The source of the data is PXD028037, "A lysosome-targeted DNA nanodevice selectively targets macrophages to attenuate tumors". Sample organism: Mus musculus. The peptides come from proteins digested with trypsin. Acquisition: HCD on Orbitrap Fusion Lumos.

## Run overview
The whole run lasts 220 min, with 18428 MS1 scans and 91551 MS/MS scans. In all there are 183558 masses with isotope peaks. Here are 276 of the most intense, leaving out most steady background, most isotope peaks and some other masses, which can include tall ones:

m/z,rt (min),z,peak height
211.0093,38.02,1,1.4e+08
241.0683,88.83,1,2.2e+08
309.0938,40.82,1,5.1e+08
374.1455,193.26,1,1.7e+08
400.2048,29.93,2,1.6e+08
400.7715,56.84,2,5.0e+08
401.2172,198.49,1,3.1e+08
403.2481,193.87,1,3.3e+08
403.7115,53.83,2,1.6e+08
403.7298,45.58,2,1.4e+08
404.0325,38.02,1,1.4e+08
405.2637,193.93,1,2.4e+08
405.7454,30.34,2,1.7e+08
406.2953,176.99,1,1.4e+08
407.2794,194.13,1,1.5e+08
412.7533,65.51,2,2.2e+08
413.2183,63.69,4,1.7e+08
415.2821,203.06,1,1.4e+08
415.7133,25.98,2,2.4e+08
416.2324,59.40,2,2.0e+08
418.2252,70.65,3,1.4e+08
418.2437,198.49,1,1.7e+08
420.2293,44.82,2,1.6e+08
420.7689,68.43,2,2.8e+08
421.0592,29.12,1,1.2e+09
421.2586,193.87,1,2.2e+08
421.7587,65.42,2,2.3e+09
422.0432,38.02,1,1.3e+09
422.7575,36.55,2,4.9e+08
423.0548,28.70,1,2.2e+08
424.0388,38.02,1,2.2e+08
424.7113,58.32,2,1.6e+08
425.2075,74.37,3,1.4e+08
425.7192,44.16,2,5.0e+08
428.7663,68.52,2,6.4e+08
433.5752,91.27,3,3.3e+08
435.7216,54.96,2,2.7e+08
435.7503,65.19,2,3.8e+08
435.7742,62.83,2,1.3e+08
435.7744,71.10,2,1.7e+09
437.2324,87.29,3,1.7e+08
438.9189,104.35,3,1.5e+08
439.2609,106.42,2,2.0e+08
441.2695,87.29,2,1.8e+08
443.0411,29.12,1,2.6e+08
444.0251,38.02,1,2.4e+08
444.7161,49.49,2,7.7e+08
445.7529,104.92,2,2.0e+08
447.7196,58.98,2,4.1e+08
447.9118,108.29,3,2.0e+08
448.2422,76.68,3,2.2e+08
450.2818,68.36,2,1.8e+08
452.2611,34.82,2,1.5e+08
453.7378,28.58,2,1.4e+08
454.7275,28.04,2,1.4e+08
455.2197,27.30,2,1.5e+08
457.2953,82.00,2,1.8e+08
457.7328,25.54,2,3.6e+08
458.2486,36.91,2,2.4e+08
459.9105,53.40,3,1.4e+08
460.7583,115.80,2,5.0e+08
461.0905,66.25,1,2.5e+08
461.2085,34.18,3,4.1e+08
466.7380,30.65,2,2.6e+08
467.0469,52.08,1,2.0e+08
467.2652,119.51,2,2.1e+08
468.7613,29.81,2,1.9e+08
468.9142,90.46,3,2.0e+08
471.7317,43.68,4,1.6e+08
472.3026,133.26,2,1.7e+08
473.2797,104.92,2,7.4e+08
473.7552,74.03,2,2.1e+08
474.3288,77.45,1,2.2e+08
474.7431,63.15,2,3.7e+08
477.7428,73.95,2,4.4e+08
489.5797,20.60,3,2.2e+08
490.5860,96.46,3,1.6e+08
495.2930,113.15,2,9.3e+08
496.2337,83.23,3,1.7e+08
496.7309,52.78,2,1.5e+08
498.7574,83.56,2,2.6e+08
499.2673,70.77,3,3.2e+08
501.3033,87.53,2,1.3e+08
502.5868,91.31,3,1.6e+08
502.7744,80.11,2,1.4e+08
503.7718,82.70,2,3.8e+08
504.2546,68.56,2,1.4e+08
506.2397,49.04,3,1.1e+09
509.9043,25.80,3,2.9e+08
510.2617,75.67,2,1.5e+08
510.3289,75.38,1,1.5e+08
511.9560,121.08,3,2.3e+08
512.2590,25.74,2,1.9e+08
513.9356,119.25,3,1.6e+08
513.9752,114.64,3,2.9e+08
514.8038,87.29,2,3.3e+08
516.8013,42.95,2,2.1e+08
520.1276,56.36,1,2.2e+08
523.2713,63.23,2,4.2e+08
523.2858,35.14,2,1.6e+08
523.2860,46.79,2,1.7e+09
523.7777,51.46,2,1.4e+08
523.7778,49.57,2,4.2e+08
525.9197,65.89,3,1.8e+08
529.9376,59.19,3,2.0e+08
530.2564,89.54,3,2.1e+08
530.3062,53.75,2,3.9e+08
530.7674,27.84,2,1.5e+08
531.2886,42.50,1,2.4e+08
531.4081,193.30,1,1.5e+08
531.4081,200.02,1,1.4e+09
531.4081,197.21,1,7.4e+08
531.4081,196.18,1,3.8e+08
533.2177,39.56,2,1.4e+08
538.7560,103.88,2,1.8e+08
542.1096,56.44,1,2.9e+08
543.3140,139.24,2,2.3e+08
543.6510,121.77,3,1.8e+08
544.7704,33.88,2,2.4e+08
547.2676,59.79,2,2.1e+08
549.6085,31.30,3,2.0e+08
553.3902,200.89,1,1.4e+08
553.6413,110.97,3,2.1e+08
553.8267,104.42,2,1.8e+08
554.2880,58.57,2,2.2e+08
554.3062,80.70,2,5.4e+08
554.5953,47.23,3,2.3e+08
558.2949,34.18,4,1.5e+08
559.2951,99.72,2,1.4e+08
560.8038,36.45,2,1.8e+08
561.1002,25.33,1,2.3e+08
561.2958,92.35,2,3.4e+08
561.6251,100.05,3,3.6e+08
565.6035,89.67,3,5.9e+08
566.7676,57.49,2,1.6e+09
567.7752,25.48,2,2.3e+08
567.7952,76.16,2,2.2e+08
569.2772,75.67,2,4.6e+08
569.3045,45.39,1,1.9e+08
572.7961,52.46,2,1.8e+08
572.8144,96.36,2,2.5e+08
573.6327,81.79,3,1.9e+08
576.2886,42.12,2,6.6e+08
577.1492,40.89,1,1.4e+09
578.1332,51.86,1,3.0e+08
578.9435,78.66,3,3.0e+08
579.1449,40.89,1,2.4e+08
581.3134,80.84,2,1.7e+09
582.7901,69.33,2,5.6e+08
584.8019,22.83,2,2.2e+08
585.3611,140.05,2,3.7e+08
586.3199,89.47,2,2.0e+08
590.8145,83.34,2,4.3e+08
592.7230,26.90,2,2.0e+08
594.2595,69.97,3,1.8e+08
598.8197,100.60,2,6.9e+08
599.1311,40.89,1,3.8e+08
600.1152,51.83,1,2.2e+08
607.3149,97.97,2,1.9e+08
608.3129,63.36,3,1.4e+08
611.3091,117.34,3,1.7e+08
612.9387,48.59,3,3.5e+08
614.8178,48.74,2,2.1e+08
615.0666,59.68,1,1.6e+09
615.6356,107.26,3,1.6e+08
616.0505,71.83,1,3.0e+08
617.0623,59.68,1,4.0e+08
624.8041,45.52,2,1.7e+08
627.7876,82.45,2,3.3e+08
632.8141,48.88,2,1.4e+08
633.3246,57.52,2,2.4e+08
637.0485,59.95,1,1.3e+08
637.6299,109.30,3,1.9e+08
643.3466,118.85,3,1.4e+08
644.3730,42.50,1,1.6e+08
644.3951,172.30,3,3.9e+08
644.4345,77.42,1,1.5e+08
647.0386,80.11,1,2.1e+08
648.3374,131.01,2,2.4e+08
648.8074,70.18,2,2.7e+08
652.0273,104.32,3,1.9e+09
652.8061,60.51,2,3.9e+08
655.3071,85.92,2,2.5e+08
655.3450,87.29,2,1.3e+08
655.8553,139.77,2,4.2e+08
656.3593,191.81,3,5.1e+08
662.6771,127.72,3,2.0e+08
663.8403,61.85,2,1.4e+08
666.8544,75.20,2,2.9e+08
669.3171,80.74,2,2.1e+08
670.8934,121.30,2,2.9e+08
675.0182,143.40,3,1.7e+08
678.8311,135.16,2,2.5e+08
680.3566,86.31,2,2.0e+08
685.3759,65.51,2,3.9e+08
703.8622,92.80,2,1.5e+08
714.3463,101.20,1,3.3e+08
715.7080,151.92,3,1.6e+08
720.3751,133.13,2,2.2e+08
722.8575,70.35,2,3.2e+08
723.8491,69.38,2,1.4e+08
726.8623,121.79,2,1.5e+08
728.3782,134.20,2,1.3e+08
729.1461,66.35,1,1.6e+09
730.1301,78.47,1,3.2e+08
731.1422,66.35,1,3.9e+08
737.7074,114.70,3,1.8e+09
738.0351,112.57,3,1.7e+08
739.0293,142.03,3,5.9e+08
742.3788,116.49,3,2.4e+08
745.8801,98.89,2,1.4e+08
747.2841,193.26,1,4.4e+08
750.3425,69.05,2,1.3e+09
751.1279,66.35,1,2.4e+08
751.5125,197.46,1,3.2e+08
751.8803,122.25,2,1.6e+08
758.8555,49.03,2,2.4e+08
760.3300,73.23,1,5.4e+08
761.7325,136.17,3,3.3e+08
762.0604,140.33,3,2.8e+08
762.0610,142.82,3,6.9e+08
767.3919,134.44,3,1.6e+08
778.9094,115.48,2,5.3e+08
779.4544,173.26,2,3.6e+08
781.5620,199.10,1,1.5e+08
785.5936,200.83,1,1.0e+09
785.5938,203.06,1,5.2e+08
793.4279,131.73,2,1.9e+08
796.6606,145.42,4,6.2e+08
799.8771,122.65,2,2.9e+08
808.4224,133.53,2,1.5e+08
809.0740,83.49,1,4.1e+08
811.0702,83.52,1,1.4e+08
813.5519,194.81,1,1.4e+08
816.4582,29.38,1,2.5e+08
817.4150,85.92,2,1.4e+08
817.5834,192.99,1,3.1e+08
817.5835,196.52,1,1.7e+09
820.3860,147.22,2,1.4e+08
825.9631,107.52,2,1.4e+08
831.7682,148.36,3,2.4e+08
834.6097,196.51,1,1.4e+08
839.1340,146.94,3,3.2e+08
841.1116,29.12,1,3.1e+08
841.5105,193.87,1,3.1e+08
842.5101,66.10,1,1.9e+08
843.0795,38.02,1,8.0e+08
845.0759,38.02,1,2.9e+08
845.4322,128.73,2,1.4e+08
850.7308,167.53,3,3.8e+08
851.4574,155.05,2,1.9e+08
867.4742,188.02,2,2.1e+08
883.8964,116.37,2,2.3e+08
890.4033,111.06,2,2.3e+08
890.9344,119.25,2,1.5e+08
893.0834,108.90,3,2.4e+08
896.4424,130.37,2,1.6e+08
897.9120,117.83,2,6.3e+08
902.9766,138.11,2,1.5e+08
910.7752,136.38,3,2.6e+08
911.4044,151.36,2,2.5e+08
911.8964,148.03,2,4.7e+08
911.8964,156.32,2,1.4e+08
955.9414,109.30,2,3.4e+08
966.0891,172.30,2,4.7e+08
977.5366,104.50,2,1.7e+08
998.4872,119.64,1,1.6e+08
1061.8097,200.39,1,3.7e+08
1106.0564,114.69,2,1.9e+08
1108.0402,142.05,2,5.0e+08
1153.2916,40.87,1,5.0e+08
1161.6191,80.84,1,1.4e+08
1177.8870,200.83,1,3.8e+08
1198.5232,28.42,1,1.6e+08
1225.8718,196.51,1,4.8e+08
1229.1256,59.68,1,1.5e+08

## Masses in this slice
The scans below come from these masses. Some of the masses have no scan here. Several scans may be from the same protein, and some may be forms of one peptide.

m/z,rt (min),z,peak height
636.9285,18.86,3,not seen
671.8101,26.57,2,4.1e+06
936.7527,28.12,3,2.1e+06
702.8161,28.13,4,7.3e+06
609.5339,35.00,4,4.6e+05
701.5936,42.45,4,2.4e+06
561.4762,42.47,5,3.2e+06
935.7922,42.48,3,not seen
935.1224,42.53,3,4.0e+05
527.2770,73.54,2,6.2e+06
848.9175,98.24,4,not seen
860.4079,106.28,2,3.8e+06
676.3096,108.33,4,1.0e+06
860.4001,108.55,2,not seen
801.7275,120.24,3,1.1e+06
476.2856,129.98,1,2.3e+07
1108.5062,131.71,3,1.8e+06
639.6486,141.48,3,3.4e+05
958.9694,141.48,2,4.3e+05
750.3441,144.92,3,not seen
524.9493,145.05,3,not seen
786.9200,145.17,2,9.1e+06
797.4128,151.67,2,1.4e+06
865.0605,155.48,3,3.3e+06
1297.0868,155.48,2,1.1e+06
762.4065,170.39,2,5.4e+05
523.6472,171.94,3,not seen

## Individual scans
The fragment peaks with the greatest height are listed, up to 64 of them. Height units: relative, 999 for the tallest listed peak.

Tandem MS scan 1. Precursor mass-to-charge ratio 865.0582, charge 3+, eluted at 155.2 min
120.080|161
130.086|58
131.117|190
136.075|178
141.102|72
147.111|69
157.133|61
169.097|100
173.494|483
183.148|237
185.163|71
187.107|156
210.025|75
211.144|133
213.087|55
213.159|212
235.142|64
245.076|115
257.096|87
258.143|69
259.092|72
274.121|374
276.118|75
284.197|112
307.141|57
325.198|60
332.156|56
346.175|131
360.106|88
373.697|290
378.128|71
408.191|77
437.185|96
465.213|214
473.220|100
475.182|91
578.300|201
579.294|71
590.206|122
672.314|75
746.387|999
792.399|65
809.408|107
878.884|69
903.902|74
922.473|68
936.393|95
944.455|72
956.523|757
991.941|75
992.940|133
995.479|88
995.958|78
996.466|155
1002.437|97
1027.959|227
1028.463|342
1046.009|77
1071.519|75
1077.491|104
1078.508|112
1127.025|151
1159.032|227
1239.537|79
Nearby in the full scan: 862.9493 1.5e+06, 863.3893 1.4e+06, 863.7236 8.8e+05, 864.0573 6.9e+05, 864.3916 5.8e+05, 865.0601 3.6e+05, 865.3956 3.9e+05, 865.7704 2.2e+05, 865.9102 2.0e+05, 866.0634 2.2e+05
Candidates, best first:
  VLAPDFDDEFDDEEPLPAIGTC[Carbamidomethyl]K (confidence 90%)
From: Formin-binding protein 1 (Fnbp1, Q80TY0)
Peak assignments:
y1 +K: 147.111
y2 +C[Carbamidomethyl]: 307.141
y3 +T: 408.191
y4 +G: 465.213
y5 +I: 578.300
y7 +PA: 746.387
y7^2: 373.697
y9 +PL: 956.523
b2 +VL: 213.159
b3 +A: 284.197
b9: 1002.437
y1-NH3: 130.086
a2: 185.163
DDE internal: 360.106
DFD internal: 378.128
PDFD internal: 475.182
PDFDD internal: 590.206
imm. F: 120.080

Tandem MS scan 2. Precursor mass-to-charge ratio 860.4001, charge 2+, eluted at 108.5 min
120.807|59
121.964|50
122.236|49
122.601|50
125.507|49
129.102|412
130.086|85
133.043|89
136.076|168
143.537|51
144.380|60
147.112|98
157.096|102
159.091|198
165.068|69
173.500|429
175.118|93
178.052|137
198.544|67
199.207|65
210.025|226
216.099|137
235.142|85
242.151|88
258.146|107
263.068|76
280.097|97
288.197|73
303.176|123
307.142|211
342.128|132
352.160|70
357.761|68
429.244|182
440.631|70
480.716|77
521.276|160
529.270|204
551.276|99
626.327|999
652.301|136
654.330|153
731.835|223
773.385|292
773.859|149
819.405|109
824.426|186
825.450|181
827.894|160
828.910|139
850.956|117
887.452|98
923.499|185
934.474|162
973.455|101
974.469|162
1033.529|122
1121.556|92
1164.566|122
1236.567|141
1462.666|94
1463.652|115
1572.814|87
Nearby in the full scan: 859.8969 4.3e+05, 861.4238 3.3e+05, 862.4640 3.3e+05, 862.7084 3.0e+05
Candidates, best first:
  GVTPEDFSNFPPEQR (confidence 99%)
From: Formin-binding protein 1 (Fnbp1, Q80TY0)
Peak assignments:
y1 +R: 175.118
y2 +Q: 303.176
y4 +PE: 529.270
y5 +P: 626.327
y6 +F: 773.385
y7 +N: 887.452
y8 +S: 974.469
y9 +F: 1121.556
y10 +D: 1236.567
y12 +PE: 1462.666
y12^2: 731.835
b2 +GV: 157.096
b3 +T: 258.146
y13-NH3^2: 773.859
a2: 129.102
PED internal: 342.128

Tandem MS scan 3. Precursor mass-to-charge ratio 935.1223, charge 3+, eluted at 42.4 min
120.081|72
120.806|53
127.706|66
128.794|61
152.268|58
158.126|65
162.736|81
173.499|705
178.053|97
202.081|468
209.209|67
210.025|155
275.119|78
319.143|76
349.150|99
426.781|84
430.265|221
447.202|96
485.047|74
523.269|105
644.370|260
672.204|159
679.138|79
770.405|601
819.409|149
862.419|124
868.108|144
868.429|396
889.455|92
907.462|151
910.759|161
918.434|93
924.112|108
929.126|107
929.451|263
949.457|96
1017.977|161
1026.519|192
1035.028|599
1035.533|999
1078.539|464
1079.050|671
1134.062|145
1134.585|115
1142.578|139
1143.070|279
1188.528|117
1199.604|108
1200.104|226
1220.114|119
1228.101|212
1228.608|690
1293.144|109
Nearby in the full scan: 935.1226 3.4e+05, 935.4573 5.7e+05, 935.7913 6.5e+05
Candidates, best first:
  SNFGNQSPSTSRPQSAIHHPNEPSVK (confidence 90%)
From: Torsin-1A-interacting protein 1 (Tor1aip1, Q921T2)
Peak assignments:
y4: 430.265
y7 +PNE: 770.405
y8 +H: 907.462
y19^2: 1035.028
y20^2 +S: 1078.539
y21^2 +Q: 1142.578
y22^2 +N: 1199.604
y23^2 +G: 1228.101
b2 +SN: 202.081
b3 +F: 349.150
y8-H2O: 889.455
y9-H2O: 1026.519
y21-NH3^2: 1134.062
y24-NH3^2: 1293.144
prec-H2O^3: 929.126
prec-NH3^3: 929.451
imm. F: 120.081
y19^2 isotope: 1035.533
y20^2 isotope: 1079.050
y21^2 isotope: 1143.070
y22^2 isotope: 1200.104

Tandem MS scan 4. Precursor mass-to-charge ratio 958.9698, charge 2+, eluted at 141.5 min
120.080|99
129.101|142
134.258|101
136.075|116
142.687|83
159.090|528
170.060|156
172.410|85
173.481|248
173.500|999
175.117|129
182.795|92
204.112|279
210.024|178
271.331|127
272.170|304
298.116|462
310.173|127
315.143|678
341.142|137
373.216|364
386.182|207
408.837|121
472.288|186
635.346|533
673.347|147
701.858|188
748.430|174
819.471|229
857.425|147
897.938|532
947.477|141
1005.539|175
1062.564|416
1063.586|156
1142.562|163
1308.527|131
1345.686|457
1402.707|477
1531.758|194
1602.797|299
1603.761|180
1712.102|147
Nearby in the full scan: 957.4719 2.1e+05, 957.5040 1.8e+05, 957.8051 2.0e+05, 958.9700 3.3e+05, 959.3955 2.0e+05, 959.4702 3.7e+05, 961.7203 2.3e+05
Candidates, best first:
  WQAEGPGEGWAIYVTPR (confidence 99%)
From: Torsin-1A-interacting protein 1 (Tor1aip1, Q921T2)
Peak assignments:
y1 +R: 175.117
y2 +P: 272.170
y3 +T: 373.216
y4 +V: 472.288
y5 +Y: 635.346
y6 +I: 748.430
y7 +A: 819.471
y8 +W: 1005.539
y9 +G: 1062.564
y12 +PGE: 1345.686
y12^2: 673.347
y13 +G: 1402.707
y13^2: 701.858
y14 +E: 1531.758
y15 +A: 1602.797
b2 +WQ: 315.143
b3 +A: 386.182
y16-NH3^2: 857.425
b2-NH3: 298.116
EGPG internal: 341.142
imm. Y: 136.075
imm. W: 159.090

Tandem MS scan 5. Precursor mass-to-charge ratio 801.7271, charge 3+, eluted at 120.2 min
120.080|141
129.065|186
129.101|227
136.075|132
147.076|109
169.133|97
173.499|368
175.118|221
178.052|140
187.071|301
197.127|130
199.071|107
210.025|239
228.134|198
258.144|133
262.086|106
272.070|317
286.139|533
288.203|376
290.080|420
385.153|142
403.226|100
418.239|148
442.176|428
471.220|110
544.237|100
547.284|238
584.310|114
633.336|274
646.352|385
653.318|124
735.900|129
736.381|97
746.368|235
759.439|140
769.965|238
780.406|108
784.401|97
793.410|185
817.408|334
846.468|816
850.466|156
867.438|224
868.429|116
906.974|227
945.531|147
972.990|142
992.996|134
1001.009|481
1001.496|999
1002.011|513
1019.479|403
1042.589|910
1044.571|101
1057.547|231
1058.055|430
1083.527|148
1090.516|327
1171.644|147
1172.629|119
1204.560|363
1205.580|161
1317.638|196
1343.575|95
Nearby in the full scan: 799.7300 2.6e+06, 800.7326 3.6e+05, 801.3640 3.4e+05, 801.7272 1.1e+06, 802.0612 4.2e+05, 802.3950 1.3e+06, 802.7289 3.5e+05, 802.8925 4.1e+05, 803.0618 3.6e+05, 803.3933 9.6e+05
Candidates, best first:
  EC[Carbamidomethyl]LGMNLDGNKEPVSLVESGVR (confidence 99%)
From: tRNA (guanine(6)-N(2))-methyltransferase THUMP3 (Thumpd3, P97770)
Peak assignments:
y1 +R: 175.118
y4 +SGV: 418.239
y5 +E: 547.284
y6 +V: 646.352
y7 +L: 759.439
y8 +S: 846.468
y9 +V: 945.531
y10 +P: 1042.589
y11 +E: 1171.644
y14^2 +GNK: 735.900
y15^2 +D: 793.410
y17^2 +NL: 906.974
y19^2 +GM: 1001.009
y20^2 +L: 1057.547
b2 +EC[Carbamidomethyl]: 290.080
y15-H2O^2: 784.401
b2-H2O: 272.070
b3-H2O: 385.153
b4-H2O: 442.176
b12-H2O: 1343.575
a2: 262.086
LDG internal: 286.139
y20^2 isotope: 1058.055

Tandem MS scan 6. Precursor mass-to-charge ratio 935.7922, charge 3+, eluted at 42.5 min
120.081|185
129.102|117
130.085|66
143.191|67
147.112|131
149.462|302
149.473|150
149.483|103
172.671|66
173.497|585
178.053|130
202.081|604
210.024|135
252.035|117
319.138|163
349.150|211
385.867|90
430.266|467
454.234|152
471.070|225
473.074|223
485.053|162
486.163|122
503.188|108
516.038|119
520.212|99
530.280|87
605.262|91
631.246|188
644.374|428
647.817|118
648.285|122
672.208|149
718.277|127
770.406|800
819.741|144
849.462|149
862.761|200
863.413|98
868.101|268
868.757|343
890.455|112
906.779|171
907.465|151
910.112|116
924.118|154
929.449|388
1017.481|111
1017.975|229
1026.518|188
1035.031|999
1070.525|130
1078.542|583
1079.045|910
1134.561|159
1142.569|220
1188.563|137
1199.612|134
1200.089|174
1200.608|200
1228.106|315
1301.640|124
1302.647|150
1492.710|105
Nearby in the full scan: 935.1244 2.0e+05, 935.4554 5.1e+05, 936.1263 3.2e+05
Candidates, best first:
  SNFGNQSPSTSRPQSAIHHPNEPSVK at M+2 (confidence 90%)
From: Torsin-1A-interacting protein 1 (Tor1aip1, Q921T2)
Peak assignments:
y1 +K: 147.112
y4 +PSV: 430.266
y7 +PNE: 770.406
y8 +H: 907.465
y8^2: 454.234
y19^2: 1035.031
y20^2 +S: 1078.542
y21^2 +Q: 1142.569
y22^2 +N: 1199.612
y23^2 +G: 1228.106
y24^2 +F: 1301.640
y24^3: 868.101
b2 +SN: 202.081
b3 +F: 349.150
b5 +GN: 520.212
b6 +Q: 648.285
b19^2: 1017.481
y1-H2O: 129.102
y1-NH3: 130.085
y9-H2O: 1026.518
b5-NH3: 503.188
b6-NH3: 631.246
b7-NH3: 718.277
prec-NH3^3: 929.449
NFG internal: 319.138
imm. F: 120.081
b19^2 isotope: 1017.975
y20^2 isotope: 1079.045

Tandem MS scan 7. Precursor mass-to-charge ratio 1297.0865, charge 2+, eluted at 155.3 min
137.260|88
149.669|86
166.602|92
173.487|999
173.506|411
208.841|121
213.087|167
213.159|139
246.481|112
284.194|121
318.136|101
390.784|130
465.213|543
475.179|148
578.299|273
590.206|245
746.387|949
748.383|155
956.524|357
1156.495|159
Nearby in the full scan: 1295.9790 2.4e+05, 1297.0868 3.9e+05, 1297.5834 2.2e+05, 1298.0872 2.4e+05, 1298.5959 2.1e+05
Same neutral mass as scan 1, at another charge and at about the same time. The peaks in common include that scan's b2, b3, y4, y5, y7 and y9.
Candidates, best first:
  VLAPDFDDEFDDEEPLPAIGTC[Carbamidomethyl]K (confidence 90%)
From: Formin-binding protein 1 (Fnbp1, Q80TY0)
Peak assignments:
y4: 465.213
y5 +I: 578.299
y7 +PA: 746.387
y9 +PL: 956.524
b2 +VL: 213.159
b3 +A: 284.194
PD internal: 213.087
PDFD internal: 475.179
PDFDD internal: 590.206

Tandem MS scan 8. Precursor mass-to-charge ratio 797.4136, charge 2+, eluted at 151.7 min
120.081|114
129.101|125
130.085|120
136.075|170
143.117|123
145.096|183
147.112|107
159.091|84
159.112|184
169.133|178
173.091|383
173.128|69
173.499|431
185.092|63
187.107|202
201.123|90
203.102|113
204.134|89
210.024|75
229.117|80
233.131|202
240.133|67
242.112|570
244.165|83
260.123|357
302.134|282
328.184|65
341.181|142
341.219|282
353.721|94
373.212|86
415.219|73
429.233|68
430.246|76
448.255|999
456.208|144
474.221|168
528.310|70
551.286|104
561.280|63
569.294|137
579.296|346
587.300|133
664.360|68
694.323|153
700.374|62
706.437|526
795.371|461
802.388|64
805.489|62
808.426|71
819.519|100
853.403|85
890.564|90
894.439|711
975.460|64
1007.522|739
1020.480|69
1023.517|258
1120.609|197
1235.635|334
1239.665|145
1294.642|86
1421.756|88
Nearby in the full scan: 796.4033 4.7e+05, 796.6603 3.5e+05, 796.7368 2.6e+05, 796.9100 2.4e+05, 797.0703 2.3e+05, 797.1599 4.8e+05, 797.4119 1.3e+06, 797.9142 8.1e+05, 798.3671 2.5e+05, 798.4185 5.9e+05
Candidates, best first:
  TASVDIIVTDMPFGK (confidence 99%)
From: tRNA (guanine(6)-N(2))-methyltransferase THUMP3 (Thumpd3, P97770)
Peak assignments:
y1 +K: 147.112
y2 +G: 204.134
y4 +PF: 448.255
y5 +M: 579.296
y6 +D: 694.323
y7 +T: 795.371
y8 +V: 894.439
y9 +I: 1007.522
y10 +I: 1120.609
y11 +D: 1235.635
b2 +TA: 173.091
b3 +S: 260.123
b5 +VD: 474.221
b6 +I: 587.300
y1-H2O: 129.101
y1-NH3: 130.085
y2-NH3: 187.107
y4-H2O: 430.246
b3-H2O: 242.112
b4-H2O: 341.181
b5-H2O: 456.208
b6-H2O: 569.294
a2: 145.096
VT-CO internal: 173.128
VT internal: 201.123
DI internal: 229.117
SVD internal: 302.134
VDI internal: 328.184
SVDI internal: 415.219
IVTD internal: 429.233
imm. F: 120.081

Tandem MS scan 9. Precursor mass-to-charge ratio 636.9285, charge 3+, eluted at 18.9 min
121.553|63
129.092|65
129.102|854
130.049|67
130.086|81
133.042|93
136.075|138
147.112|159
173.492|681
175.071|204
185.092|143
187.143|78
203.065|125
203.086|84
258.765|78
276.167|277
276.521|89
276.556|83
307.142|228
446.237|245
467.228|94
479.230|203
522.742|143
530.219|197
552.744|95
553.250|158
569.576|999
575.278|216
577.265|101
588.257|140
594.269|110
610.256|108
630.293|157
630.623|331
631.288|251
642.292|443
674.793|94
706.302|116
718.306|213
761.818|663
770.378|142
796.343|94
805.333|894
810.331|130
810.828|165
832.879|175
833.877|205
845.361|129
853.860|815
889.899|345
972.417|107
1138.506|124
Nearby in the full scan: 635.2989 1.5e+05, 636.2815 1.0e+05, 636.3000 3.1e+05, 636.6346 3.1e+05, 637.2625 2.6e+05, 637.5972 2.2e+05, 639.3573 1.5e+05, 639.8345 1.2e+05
Candidates, best first:
  DSPSSSEDREEDEPSSR (confidence 99%)
From: Torsin-1A-interacting protein 1 (Tor1aip1, Q921T2)
Peak assignments:
y4: 446.237
y5 +E: 575.278
y9^2: 552.744
y10^2 +D: 610.256
y11^2 +E: 674.793
y12^2 +S: 718.306
y13^2 +S: 761.818
y14^2 +S: 805.333
y15^2 +P: 853.860
y15^3: 569.576
b2 +DS: 203.065
y14-H2O^2: 796.343
y15-NH3^2: 845.361
a2: 175.071
EDRE internal: 530.219

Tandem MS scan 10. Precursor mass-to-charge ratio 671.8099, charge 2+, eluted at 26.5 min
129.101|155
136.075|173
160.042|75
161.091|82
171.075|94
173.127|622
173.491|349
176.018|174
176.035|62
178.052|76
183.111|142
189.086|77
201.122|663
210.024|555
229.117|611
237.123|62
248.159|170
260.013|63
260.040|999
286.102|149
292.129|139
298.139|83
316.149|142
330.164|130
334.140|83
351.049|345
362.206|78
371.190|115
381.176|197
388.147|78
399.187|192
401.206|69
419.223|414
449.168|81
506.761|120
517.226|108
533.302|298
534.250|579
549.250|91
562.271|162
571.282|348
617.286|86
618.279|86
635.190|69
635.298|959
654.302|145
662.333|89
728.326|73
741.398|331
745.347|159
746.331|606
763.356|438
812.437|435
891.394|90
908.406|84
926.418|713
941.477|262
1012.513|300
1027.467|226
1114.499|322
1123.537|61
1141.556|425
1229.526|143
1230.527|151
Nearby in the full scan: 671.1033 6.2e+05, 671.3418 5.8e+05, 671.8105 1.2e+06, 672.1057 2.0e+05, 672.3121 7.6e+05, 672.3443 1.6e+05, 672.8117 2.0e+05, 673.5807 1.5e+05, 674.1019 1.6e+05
Candidates, best first:
  LDSTYQTN[Deamidated]GNTK (confidence 99%)
From: Torsin-1A-interacting protein 1 (Tor1aip1, Q921T2)
Peak assignments:
y2 +TK: 248.159
y3 +N: 362.206
y4 +G: 419.223
y5 +N[Deamidated]: 534.250
y6 +T: 635.298
y7 +Q: 763.356
y8 +Y: 926.418
y9 +T: 1027.467
y10 +S: 1114.499
y11 +D: 1229.526
b2 +LD: 229.117
b3 +S: 316.149
y1-H2O: 129.101
y5-NH3: 517.226
y6-H2O: 617.286
y7-H2O: 745.347
y7-NH3: 746.331
y8-H2O: 908.406
b3-H2O: 298.139
b4-H2O: 399.187
a2: 201.122
ST-CO internal: 161.091
ST-H2O internal: 171.075
ST internal: 189.086
YQ internal: 292.129
TN[Deamidated]GN internal: 388.147
imm. Y: 136.075
y11 isotope: 1230.527

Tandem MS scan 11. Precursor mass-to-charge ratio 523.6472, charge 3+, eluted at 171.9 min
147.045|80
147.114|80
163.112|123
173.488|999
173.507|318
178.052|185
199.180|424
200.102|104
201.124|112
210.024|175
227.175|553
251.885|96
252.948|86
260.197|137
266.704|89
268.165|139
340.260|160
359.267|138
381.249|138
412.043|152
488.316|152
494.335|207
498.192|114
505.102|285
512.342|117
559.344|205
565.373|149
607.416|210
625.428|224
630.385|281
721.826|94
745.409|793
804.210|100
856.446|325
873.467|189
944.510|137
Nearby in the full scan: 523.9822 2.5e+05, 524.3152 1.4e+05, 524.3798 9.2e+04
Candidates, best first:
  ILLLTAAQDAAEVLK (confidence 99%)
From: Torsin-1A-interacting protein 1 (Tor1aip1, Q921T2)
Peak assignments:
y1 +K: 147.114
y2 +L: 260.197
y3 +V: 359.267
y4 +E: 488.316
y5 +A: 559.344
y6 +A: 630.385
y7 +D: 745.409
y8 +Q: 873.467
y9 +A: 944.510
b2 +IL: 227.175
b3 +L: 340.260
b6 +LTA: 625.428
y8-NH3: 856.446
b6-H2O: 607.416
a2: 199.180
AQ internal: 200.102

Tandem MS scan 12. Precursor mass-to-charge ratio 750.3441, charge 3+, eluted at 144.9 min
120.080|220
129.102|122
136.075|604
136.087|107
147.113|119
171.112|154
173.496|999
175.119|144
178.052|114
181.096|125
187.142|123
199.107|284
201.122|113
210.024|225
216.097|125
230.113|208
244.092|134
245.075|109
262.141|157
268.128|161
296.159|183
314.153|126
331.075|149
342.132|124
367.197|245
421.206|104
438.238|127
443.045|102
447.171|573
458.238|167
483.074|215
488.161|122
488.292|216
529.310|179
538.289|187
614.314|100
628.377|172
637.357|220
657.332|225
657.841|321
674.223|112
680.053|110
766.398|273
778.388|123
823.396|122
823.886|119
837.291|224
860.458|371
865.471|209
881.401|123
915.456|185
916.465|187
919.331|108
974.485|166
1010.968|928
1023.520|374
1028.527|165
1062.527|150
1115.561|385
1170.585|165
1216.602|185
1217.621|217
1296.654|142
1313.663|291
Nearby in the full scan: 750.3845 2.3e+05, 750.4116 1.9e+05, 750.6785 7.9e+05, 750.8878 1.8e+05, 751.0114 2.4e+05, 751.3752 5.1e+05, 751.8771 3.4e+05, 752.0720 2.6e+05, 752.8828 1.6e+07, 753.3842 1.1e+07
Candidates, best first:
  NEDEEGYVPTSYVEVYLDK (confidence 99%)
From: Formin-binding protein 1 (Fnbp1, Q80TY0)
Peak assignments:
y1 +K: 147.113
y2 +D: 262.141
y4 +YL: 538.289
y5 +V: 637.357
y6 +E: 766.398
y7 +V: 865.471
y8 +Y: 1028.527
y9 +S: 1115.561
y10 +T: 1216.602
y11 +P: 1313.663
y11^2: 657.332
b2 +NE: 244.092
b4 +DE: 488.161
b6 +EG: 674.223
b7 +Y: 837.291
y1-H2O: 129.102
y11-NH3: 1296.654
b8-NH3: 919.331
a2: 216.097
imm. Y: 136.075

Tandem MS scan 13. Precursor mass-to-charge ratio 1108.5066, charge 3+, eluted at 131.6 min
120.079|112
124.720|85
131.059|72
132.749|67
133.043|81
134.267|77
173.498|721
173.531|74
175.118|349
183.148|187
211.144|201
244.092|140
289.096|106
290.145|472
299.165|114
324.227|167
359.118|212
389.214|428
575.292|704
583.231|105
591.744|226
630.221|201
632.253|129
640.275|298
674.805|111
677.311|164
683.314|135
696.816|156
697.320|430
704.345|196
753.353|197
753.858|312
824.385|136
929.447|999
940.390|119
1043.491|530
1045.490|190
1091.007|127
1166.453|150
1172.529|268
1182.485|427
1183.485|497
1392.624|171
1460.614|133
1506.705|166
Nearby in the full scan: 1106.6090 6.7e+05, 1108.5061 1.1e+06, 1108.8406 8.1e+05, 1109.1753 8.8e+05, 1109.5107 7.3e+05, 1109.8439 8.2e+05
Candidates, best first:
  DQDFPAHENQPLLLTSGC[Carbamidomethyl]QENPQEWVDR (confidence 99%)
From: Torsin-1A-interacting protein 1 (Tor1aip1, Q921T2) (or a close relative)
Peak assignments:
y1 +R: 175.118
y2 +D: 290.145
y3 +V: 389.214
y4 +W: 575.292
y5 +E: 704.345
y7 +PQ: 929.447
y8 +N: 1043.491
y9 +E: 1172.529
y11 +C[Carbamidomethyl]Q: 1460.614
b2 +DQ: 244.092
b3 +D: 359.118
b8: 940.390
b10 +NQ: 1182.485
b10^2: 591.744
b11^2 +P: 640.275
b12 +L: 1392.624
b12^2: 696.816
b13^2 +L: 753.353
b10-NH3^2: 583.231
PL-CO internal: 183.148
PL internal: 211.144
C[Carbamidomethyl]Q internal: 289.096
PLL internal: 324.227
imm. F: 120.079
imm. C(cam): 133.043
b13^2 isotope: 753.858
b10 isotope: 1183.485

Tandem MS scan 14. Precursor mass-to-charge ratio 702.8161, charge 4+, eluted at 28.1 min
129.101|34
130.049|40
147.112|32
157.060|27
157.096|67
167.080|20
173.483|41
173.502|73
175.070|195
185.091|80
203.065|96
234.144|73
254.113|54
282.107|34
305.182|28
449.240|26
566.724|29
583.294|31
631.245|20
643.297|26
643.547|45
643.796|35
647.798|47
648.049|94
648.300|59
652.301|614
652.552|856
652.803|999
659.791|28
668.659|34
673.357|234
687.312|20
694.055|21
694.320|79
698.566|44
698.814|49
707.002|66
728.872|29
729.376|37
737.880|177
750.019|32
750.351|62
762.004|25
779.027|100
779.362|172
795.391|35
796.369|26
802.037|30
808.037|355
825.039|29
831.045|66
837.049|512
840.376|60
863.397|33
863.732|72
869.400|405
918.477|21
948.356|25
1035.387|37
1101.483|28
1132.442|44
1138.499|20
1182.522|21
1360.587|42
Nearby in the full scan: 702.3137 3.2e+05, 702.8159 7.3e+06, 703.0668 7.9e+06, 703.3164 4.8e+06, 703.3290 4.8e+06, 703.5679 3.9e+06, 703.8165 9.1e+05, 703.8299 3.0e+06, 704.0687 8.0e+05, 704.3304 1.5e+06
Candidates, best first:
  DSPSSSEDREEDEPSSRPVTSQTASK (confidence 99%)
From: Torsin-1A-interacting protein 1 (Tor1aip1, Q921T2)
Peak assignments:
y1 +K: 147.112
y2 +S: 234.144
y3 +A: 305.182
y13^2: 673.357
y13^3: 449.240
y14^2 +E: 737.880
y15^2 +D: 795.391
y18^3 +REE: 668.659
y19^3 +D: 707.002
y20^3 +E: 750.019
y21^3 +S: 779.027
y22^3 +S: 808.037
y23^3 +S: 837.049
y24^3 +P: 869.400
y24^4: 652.301
b2 +DS: 203.065
y1-H2O: 129.101
y14-H2O^2: 728.872
b3-H2O: 282.107
a2: 175.070
prec-NH3^4: 698.566
y24^4 isotope: 652.552
y24^4 2nd isotope: 652.803
prec-NH3^4 isotope: 698.814
y14-H2O^2 isotope: 729.376
y20^3 isotope: 750.351
y21^3 isotope: 779.362

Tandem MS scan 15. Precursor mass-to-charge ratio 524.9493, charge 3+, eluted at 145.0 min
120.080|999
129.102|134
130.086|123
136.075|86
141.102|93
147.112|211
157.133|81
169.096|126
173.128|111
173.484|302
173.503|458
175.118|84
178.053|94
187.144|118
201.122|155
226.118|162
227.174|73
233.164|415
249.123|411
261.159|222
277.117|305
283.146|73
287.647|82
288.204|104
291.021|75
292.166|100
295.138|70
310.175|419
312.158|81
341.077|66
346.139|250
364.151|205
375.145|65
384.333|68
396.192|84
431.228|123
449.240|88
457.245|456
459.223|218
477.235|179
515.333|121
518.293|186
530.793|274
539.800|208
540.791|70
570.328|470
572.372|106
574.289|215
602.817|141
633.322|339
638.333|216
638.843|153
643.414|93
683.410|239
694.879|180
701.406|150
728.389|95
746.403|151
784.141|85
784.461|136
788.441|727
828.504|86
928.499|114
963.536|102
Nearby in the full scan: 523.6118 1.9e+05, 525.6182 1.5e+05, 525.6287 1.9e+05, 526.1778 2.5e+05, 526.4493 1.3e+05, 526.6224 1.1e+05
Candidates, best first:
  FESLPAGSTLIFYK (confidence 99%)
From: Torsin-1A-interacting protein 1 (Tor1aip1, Q921T2) (or a close relative)
Peak assignments:
y1 +K: 147.112
y2 +Y: 310.175
y3 +F: 457.245
y4 +I: 570.328
y5 +L: 683.410
y6 +T: 784.461
b2 +FE: 277.117
b3 +S: 364.151
b4 +L: 477.235
b5 +P: 574.289
y1-H2O: 129.102
y1-NH3: 130.086
y2-H2O: 292.166
y10-H2O^2: 539.800
b3-H2O: 346.139
b4-H2O: 459.223
a2: 249.123
a4: 449.240
PA-CO internal: 141.102
PA internal: 169.096
SL-CO internal: 173.128
SL internal: 201.122
PAG internal: 226.118
LI internal: 227.174
IF-CO internal: 233.164
IF internal: 261.159
imm. F: 120.080
imm. Y: 136.075

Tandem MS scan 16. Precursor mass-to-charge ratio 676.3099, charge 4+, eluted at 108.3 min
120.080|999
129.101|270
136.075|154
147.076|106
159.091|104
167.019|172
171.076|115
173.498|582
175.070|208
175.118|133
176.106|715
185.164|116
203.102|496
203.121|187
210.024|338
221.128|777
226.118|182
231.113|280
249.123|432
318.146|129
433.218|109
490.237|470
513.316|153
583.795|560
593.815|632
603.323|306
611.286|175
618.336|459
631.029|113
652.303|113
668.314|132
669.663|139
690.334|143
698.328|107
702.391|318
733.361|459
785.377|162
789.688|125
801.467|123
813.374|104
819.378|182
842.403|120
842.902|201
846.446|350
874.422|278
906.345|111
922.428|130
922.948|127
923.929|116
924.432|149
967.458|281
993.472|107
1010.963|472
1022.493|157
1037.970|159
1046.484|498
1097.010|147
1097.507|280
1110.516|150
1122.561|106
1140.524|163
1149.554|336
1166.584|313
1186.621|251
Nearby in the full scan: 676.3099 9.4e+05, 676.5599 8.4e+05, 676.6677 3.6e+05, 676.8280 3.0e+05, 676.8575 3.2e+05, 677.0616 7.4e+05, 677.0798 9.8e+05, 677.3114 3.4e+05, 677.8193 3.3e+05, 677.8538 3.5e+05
Candidates, best first:
  FTSSSTASSYNHMDPDKLN[Deamidated]GLWSR (confidence 99%)
From: Torsin-1A-interacting protein 1 (Tor1aip1, Q921T2)
Peak assignments:
y1 +R: 175.118
y5: 618.336
y6 +N[Deamidated]: 733.361
y7 +L: 846.446
y10 +PDK: 1186.621
y10^2: 593.815
y13^2 +HMD: 785.377
y14^2 +N: 842.403
y15^2 +Y: 923.929
y16^2 +S: 967.458
y17^2 +S: 1010.963
y18^2 +A: 1046.484
y19^2 +T: 1097.010
y20^2 +S: 1140.524
y21^3 +S: 789.688
b2 +FT: 249.123
y18-NH3^2: 1037.970
b2-H2O: 231.113
b3-H2O: 318.146
a2: 221.128
SS-CO internal: 147.076
SS internal: 175.070
imm. F: 120.080
imm. Y: 136.075
imm. W: 159.091
y14^2 isotope: 842.902
y15^2 isotope: 924.432
y19^2 isotope: 1097.507

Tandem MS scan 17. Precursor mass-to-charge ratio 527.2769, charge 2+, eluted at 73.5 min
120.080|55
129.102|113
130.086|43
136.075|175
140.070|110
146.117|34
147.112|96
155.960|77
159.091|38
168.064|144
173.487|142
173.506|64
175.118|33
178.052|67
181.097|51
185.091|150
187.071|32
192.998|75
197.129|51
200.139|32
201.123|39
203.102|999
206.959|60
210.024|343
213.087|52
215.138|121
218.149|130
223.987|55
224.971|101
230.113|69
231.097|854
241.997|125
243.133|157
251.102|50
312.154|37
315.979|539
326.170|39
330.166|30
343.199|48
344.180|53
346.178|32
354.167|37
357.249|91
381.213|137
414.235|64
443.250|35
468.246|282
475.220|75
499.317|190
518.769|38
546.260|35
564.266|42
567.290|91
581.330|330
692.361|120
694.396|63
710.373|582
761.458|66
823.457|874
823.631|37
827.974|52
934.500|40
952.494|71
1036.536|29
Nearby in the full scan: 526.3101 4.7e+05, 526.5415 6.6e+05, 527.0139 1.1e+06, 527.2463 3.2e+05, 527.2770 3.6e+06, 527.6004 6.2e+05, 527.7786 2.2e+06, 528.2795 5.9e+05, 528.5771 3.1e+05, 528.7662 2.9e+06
Candidates, best first:
  TEIELSYAK (confidence 99%)
From: Formin-binding protein 1 (Fnbp1, Q80TY0)
Peak assignments:
y1 +K: 147.112
y2 +A: 218.149
y3 +Y: 381.213
y4 +S: 468.246
y5 +L: 581.330
y6 +E: 710.373
y7 +I: 823.457
y8 +E: 952.494
b2 +TE: 231.097
b3 +I: 344.180
y1-H2O: 129.102
y1-NH3: 130.086
y2-H2O: 200.139
y2-NH3: 201.123
y6-H2O: 692.361
y8-H2O: 934.500
b2-H2O: 213.087
b3-H2O: 326.170
a2: 203.102
prec-NH3^2: 518.769
EI-CO internal: 215.138
EI internal: 243.133
SY internal: 251.102
ELS-H2O internal: 312.154
ELS internal: 330.166
IELS internal: 443.250
imm. Y: 136.075

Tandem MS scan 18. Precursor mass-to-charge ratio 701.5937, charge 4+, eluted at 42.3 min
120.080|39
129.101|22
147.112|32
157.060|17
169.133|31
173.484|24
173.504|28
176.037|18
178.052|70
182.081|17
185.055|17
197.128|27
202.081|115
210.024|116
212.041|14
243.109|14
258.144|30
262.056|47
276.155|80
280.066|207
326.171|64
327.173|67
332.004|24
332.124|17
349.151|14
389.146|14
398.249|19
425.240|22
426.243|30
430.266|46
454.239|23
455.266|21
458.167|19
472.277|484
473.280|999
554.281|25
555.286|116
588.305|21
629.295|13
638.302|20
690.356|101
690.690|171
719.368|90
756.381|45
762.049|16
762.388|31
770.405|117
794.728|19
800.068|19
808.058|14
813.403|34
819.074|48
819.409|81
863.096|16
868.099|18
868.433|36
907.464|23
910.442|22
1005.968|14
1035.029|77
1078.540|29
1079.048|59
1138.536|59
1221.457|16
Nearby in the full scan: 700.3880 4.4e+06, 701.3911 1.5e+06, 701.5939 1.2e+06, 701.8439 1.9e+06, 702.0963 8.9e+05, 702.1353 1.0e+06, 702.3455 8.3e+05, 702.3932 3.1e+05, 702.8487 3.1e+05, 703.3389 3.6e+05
Same neutral mass as scan 3, at another charge and at about the same time. Shared peaks include that scan's b2, b3, y4, y7, y8, y19^2 and y20^2.
Candidates, best first:
  SNFGNQSPSTSRPQSAIHHPNEPSVK (confidence 90%)
From: Torsin-1A-interacting protein 1 (Tor1aip1, Q921T2)
Peak assignments:
y1 +K: 147.112
y4 +PSV: 430.266
y7 +PNE: 770.405
y8 +H: 907.464
y8^2: 454.239
y19^2: 1035.029
y19^3: 690.356
y20^2 +S: 1078.540
y20^3: 719.368
y21^3 +Q: 762.049
y22^3 +N: 800.068
y23^3 +G: 819.074
y24^3 +F: 868.099
b2 +SN: 202.081
b3 +F: 349.151
y1-H2O: 129.101
y14-NH3^2: 762.388
b2-NH3: 185.055
b3-NH3: 332.124
b4-NH3: 389.146
imm. F: 120.080
y19^3 isotope: 690.690
y23^3 isotope: 819.409
y24^3 isotope: 868.433
y20^2 isotope: 1079.048

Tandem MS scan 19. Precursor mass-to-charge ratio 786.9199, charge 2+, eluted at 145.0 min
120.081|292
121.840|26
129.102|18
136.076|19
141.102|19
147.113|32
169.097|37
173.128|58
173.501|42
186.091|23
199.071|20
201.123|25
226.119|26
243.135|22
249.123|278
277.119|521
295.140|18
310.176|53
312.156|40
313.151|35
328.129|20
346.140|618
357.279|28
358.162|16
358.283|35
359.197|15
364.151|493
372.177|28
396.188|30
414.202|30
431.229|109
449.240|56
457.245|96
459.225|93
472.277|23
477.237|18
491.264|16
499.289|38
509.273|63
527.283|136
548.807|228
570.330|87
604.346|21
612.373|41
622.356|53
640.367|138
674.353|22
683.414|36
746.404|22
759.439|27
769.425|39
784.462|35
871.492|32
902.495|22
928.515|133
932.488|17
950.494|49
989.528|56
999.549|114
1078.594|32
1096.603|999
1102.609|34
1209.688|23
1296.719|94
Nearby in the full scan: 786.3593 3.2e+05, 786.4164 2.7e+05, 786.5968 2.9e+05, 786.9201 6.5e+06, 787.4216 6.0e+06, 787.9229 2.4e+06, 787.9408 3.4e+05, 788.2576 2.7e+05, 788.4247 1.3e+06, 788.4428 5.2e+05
The same neutral mass as scan 15, at another charge and at about the same time. Recurring here: that scan's b3, b4, y1, y2, y3, y4, y5 and y6.
Candidates, best first:
  FESLPAGSTLIFYK (confidence 99%)
From: Torsin-1A-interacting protein 1 (Tor1aip1, Q921T2) (or a close relative)
Peak assignments:
y1 +K: 147.113
y2 +Y: 310.176
y3 +F: 457.245
y4 +I: 570.330
y5 +L: 683.414
y6 +T: 784.462
y7 +S: 871.492
y8 +G: 928.515
y9 +A: 999.549
y10 +P: 1096.603
y10^2: 548.807
y11 +L: 1209.688
y12 +S: 1296.719
b2 +FE: 277.119
b3 +S: 364.151
b4 +L: 477.237
y1-H2O: 129.102
y10-H2O: 1078.594
b3-H2O: 346.140
b4-H2O: 459.225
a2: 249.123
a4: 449.240
PA-CO internal: 141.102
PA internal: 169.097
SL-CO internal: 173.128
SL internal: 201.123
PAG internal: 226.119
PAGS internal: 313.151
PAGST internal: 414.202
PAGSTL internal: 527.283
imm. F: 120.081
imm. Y: 136.076
Probably co-isolated: IEEVLSGVLDTELR, 2+, precursor 786.93. Ions: b2 243.135, b3 372.177, y6 746.404, y8 902.495, y9 989.528, y10 1102.609

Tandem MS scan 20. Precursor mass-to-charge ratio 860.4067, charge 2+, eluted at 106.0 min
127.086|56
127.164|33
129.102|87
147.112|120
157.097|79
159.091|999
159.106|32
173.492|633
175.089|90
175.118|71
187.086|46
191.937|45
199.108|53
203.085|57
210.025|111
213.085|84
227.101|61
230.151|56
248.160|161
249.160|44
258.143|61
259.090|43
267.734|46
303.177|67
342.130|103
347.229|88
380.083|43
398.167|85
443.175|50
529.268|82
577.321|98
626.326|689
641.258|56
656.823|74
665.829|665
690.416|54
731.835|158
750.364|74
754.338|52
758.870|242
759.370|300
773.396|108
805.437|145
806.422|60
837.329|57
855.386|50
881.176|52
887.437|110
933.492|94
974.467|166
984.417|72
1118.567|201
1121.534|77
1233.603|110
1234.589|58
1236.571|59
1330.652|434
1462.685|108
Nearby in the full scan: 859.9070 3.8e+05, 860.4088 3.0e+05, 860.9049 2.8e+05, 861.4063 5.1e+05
Same precursor as scan 2, but 3 min earlier. The peaks in common include that scan's y5, y6, y7, y8, y9, y10, y12 and y12^2.
Candidates, best first:
  GVTPEDFSNFPPEQR (confidence 99%)
From: Formin-binding protein 1 (Fnbp1, Q80TY0)
Peak assignments:
y1 +R: 175.118
y2 +Q: 303.177
y4 +PE: 529.268
y5 +P: 626.326
y6 +F: 773.396
y7 +N: 887.437
y8 +S: 974.467
y9 +F: 1121.534
y10 +D: 1236.571
y12 +PE: 1462.685
y12^2: 731.835
b2 +GV: 157.097
b3 +T: 258.143
a2: 129.102
a3: 230.151
PED internal: 342.130
TPED internal: 443.175
Probably co-isolated: AMWPDGQQDITEVTK, 2+, precursor 859.91. Ions: y1 147.112, b2 203.085, y2 248.160, y3 347.229, y5 577.321, y8 933.492, y10 1118.567, y11 1233.603, y12 1330.652

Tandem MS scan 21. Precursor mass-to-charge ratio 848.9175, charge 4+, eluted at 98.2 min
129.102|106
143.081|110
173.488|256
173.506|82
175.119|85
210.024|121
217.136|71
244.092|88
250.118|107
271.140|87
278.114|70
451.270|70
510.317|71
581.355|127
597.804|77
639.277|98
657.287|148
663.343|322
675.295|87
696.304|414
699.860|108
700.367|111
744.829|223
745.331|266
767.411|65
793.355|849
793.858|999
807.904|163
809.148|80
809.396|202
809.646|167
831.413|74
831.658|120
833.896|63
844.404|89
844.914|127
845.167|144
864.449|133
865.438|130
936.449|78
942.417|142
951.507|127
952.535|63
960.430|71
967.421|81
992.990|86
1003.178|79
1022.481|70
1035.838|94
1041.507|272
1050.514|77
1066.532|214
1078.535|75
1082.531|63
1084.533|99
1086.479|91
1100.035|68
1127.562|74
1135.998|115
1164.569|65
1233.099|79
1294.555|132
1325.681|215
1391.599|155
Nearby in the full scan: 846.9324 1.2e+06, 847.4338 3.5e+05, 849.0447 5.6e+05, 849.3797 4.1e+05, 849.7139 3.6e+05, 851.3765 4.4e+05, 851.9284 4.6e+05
Candidates, best first:
  AAQDSDLVKHEVDQELTDGFKN[Deamidated]GQNAAVVHR (confidence 95%)
From: Torsin-1A-interacting protein 1 (Tor1aip1, Q921T2)
Peak assignments:
y1 +R: 175.119
y4 +VVH: 510.317
y5 +A: 581.355
y9: 951.507
y10 +N[Deamidated]: 1066.532
y13^2 +GFK: 699.860
y15^2 +TD: 807.904
y16^2 +L: 864.449
y18^2 +QE: 992.990
y19^2 +D: 1050.514
y21^2 +EV: 1164.569
y22^2 +H: 1233.099
y27^3: 1003.178
y28^3 +D: 1041.507
b2 +AA: 143.081
b3 +Q: 271.140
b20^2: 1100.035
prec-H2O^4: 844.404
y13^2 isotope: 700.367

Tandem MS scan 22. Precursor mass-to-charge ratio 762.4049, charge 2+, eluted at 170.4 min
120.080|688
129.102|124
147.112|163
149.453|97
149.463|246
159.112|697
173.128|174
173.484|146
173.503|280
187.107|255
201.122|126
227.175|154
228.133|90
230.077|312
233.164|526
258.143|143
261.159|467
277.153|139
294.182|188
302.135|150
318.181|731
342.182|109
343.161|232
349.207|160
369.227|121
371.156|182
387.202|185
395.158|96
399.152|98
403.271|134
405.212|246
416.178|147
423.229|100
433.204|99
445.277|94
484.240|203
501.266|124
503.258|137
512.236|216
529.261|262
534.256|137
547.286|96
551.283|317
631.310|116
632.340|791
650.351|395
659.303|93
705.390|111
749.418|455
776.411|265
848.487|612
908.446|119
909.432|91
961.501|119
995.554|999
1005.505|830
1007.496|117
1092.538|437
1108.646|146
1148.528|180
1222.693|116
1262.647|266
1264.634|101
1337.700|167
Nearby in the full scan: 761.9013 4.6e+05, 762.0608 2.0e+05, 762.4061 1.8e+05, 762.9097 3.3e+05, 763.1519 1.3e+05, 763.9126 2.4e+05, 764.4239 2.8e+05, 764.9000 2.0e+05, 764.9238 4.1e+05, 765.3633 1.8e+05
Candidates, best first:
  SVDNLFVVVQEFK (confidence 90%)
From: tRNA (guanine(6)-N(2))-methyltransferase THUMP3 (Thumpd3, P97770)
Peak assignments:
y1 +K: 147.112
y2 +F: 294.182
y3 +E: 423.229
y4 +Q: 551.283
y5 +V: 650.351
y6 +V: 749.418
y7 +V: 848.487
y8 +F: 995.554
y9 +L: 1108.646
y10 +N: 1222.693
y11 +D: 1337.700
b2 +SV: 187.107
b3 +D: 302.135
b4 +N: 416.178
b5 +L: 529.261
y1-H2O: 129.102
y2-NH3: 277.153
y3-H2O: 405.212
y4-NH3: 534.256
y5-H2O: 632.340
b4-NH3: 399.152
b5-NH3: 512.236
b6-NH3: 659.303
a2: 159.112
a5: 501.266
NL internal: 228.133
DN internal: 230.077
LF-CO internal: 233.164
LF internal: 261.159
DNL internal: 343.161
imm. F: 120.080

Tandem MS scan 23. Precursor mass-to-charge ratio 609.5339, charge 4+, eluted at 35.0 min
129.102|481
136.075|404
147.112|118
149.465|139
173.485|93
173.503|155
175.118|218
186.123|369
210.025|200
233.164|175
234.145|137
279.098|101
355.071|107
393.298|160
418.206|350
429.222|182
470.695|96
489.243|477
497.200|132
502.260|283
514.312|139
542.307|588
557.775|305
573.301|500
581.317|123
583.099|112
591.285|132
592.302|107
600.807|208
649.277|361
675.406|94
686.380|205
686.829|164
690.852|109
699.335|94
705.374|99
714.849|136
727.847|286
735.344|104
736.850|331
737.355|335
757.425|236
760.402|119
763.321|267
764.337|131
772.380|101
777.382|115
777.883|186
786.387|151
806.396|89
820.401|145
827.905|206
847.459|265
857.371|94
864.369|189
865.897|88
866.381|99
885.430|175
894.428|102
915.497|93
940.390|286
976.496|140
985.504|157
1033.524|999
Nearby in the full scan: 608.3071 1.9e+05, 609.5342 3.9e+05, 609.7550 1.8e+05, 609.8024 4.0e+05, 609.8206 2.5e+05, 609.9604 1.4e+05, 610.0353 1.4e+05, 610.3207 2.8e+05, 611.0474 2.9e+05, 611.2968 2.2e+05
Candidates, best first:
  RQSGLYDGQTHQTVTNC[Carbamidomethyl]AQDR (confidence 99%)
From: Formin-binding protein 1 (Fnbp1, Q80TY0)
Peak assignments:
y1 +R: 175.118
y3 +QD: 418.206
y4 +A: 489.243
y5 +C[Carbamidomethyl]: 649.277
y6 +N: 763.321
y7 +T: 864.369
b4: 429.222
b5 +L: 542.307
b6 +Y: 705.374
b7 +D: 820.401
b13^2: 736.850
b14^2 +V: 786.387
y15-NH3^2: 857.371
b13-H2O^2: 727.847
b14-H2O^2: 777.382
b15-H2O^2: 827.905
a5: 514.312
imm. Y: 136.075
b13^2 isotope: 737.355
b14-H2O^2 isotope: 777.883
Probably co-isolated: GKGEGDLSQLSK, 2+, precursor 609.82. Ions: y1 147.112, b2 186.123, y2 234.145, y6 675.406, y8 847.459, y9 976.496, b10 985.504, y10 1033.524

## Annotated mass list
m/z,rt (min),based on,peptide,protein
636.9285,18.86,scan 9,DSPSSSEDREEDEPSSR,Tor1aip1
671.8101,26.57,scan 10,LDSTYQTN[Deamidated]GNTK,Tor1aip1
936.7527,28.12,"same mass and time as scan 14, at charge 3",DSPSSSEDREEDEPSSRPVTSQTASK,Tor1aip1
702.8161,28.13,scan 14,DSPSSSEDREEDEPSSRPVTSQTASK,Tor1aip1
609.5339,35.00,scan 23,RQSGLYDGQTHQTVTNC[Carbamidomethyl]AQDR,Fnbp1
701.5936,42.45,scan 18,SNFGNQSPSTSRPQSAIHHPNEPSVK,Tor1aip1
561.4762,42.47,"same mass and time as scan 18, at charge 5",SNFGNQSPSTSRPQSAIHHPNEPSVK,Tor1aip1
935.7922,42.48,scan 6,SNFGNQSPSTSRPQSAIHHPNEPSVK at M+2,Tor1aip1
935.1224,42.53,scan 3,SNFGNQSPSTSRPQSAIHHPNEPSVK,Tor1aip1
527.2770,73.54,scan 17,TEIELSYAK,Fnbp1
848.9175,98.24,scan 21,AAQDSDLVKHEVDQELTDGFKN[Deamidated]GQNAAVVHR,Tor1aip1
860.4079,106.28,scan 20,GVTPEDFSNFPPEQR,Fnbp1
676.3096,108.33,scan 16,FTSSSTASSYNHMDPDKLN[Deamidated]GLWSR,Tor1aip1
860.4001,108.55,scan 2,GVTPEDFSNFPPEQR,Fnbp1
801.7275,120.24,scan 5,EC[Carbamidomethyl]LGMNLDGNKEPVSLVESGVR,Thumpd3
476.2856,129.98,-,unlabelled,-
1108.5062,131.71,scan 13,DQDFPAHENQPLLLTSGC[Carbamidomethyl]QENPQEWVDR,Tor1aip1 (or a close relative)
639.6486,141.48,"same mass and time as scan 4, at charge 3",WQAEGPGEGWAIYVTPR,Tor1aip1
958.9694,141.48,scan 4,WQAEGPGEGWAIYVTPR,Tor1aip1
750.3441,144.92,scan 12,NEDEEGYVPTSYVEVYLDK,Fnbp1
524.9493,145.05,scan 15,FESLPAGSTLIFYK,Tor1aip1 (or a close relative)
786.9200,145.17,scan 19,FESLPAGSTLIFYK,Tor1aip1 (or a close relative)
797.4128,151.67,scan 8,TASVDIIVTDMPFGK,Thumpd3
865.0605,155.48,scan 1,VLAPDFDDEFDDEEPLPAIGTC[Carbamidomethyl]K,Fnbp1
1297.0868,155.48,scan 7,VLAPDFDDEFDDEEPLPAIGTC[Carbamidomethyl]K,Fnbp1
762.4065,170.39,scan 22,SVDNLFVVVQEFK,Thumpd3
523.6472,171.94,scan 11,ILLLTAAQDAAEVLK,Tor1aip1

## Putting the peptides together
- Scans 1, 2, 7, 12, 17, 20 and 23: 5 peptides of Formin-binding protein 1 (Fnbp1, Q80TY0). These scans cover residues 36-44, 395-409, 494-514, 533-555 and 593-611 of its 616 residues.
- Scans 3, 4, 6, 9, 10, 11, 13, 14, 15, 16, 18, 19 and 21: 10 peptides of Torsin-1A-interacting protein 1 (Tor1aip1, Q921T2). These scans cover residues 6-22, 150-175, 204-215, 279-306, 322-347, 421-435, 462-506 and 552-575 of its 595 residues. 2 of the peptides could also come from a close relative.
- Scans 5, 8 and 22: 3 peptides of tRNA (guanine(6)-N(2))-methyltransferase THUMP3 (Thumpd3, P97770). These scans cover residues 11-32, 92-104 and 399-413 of its 505 residues.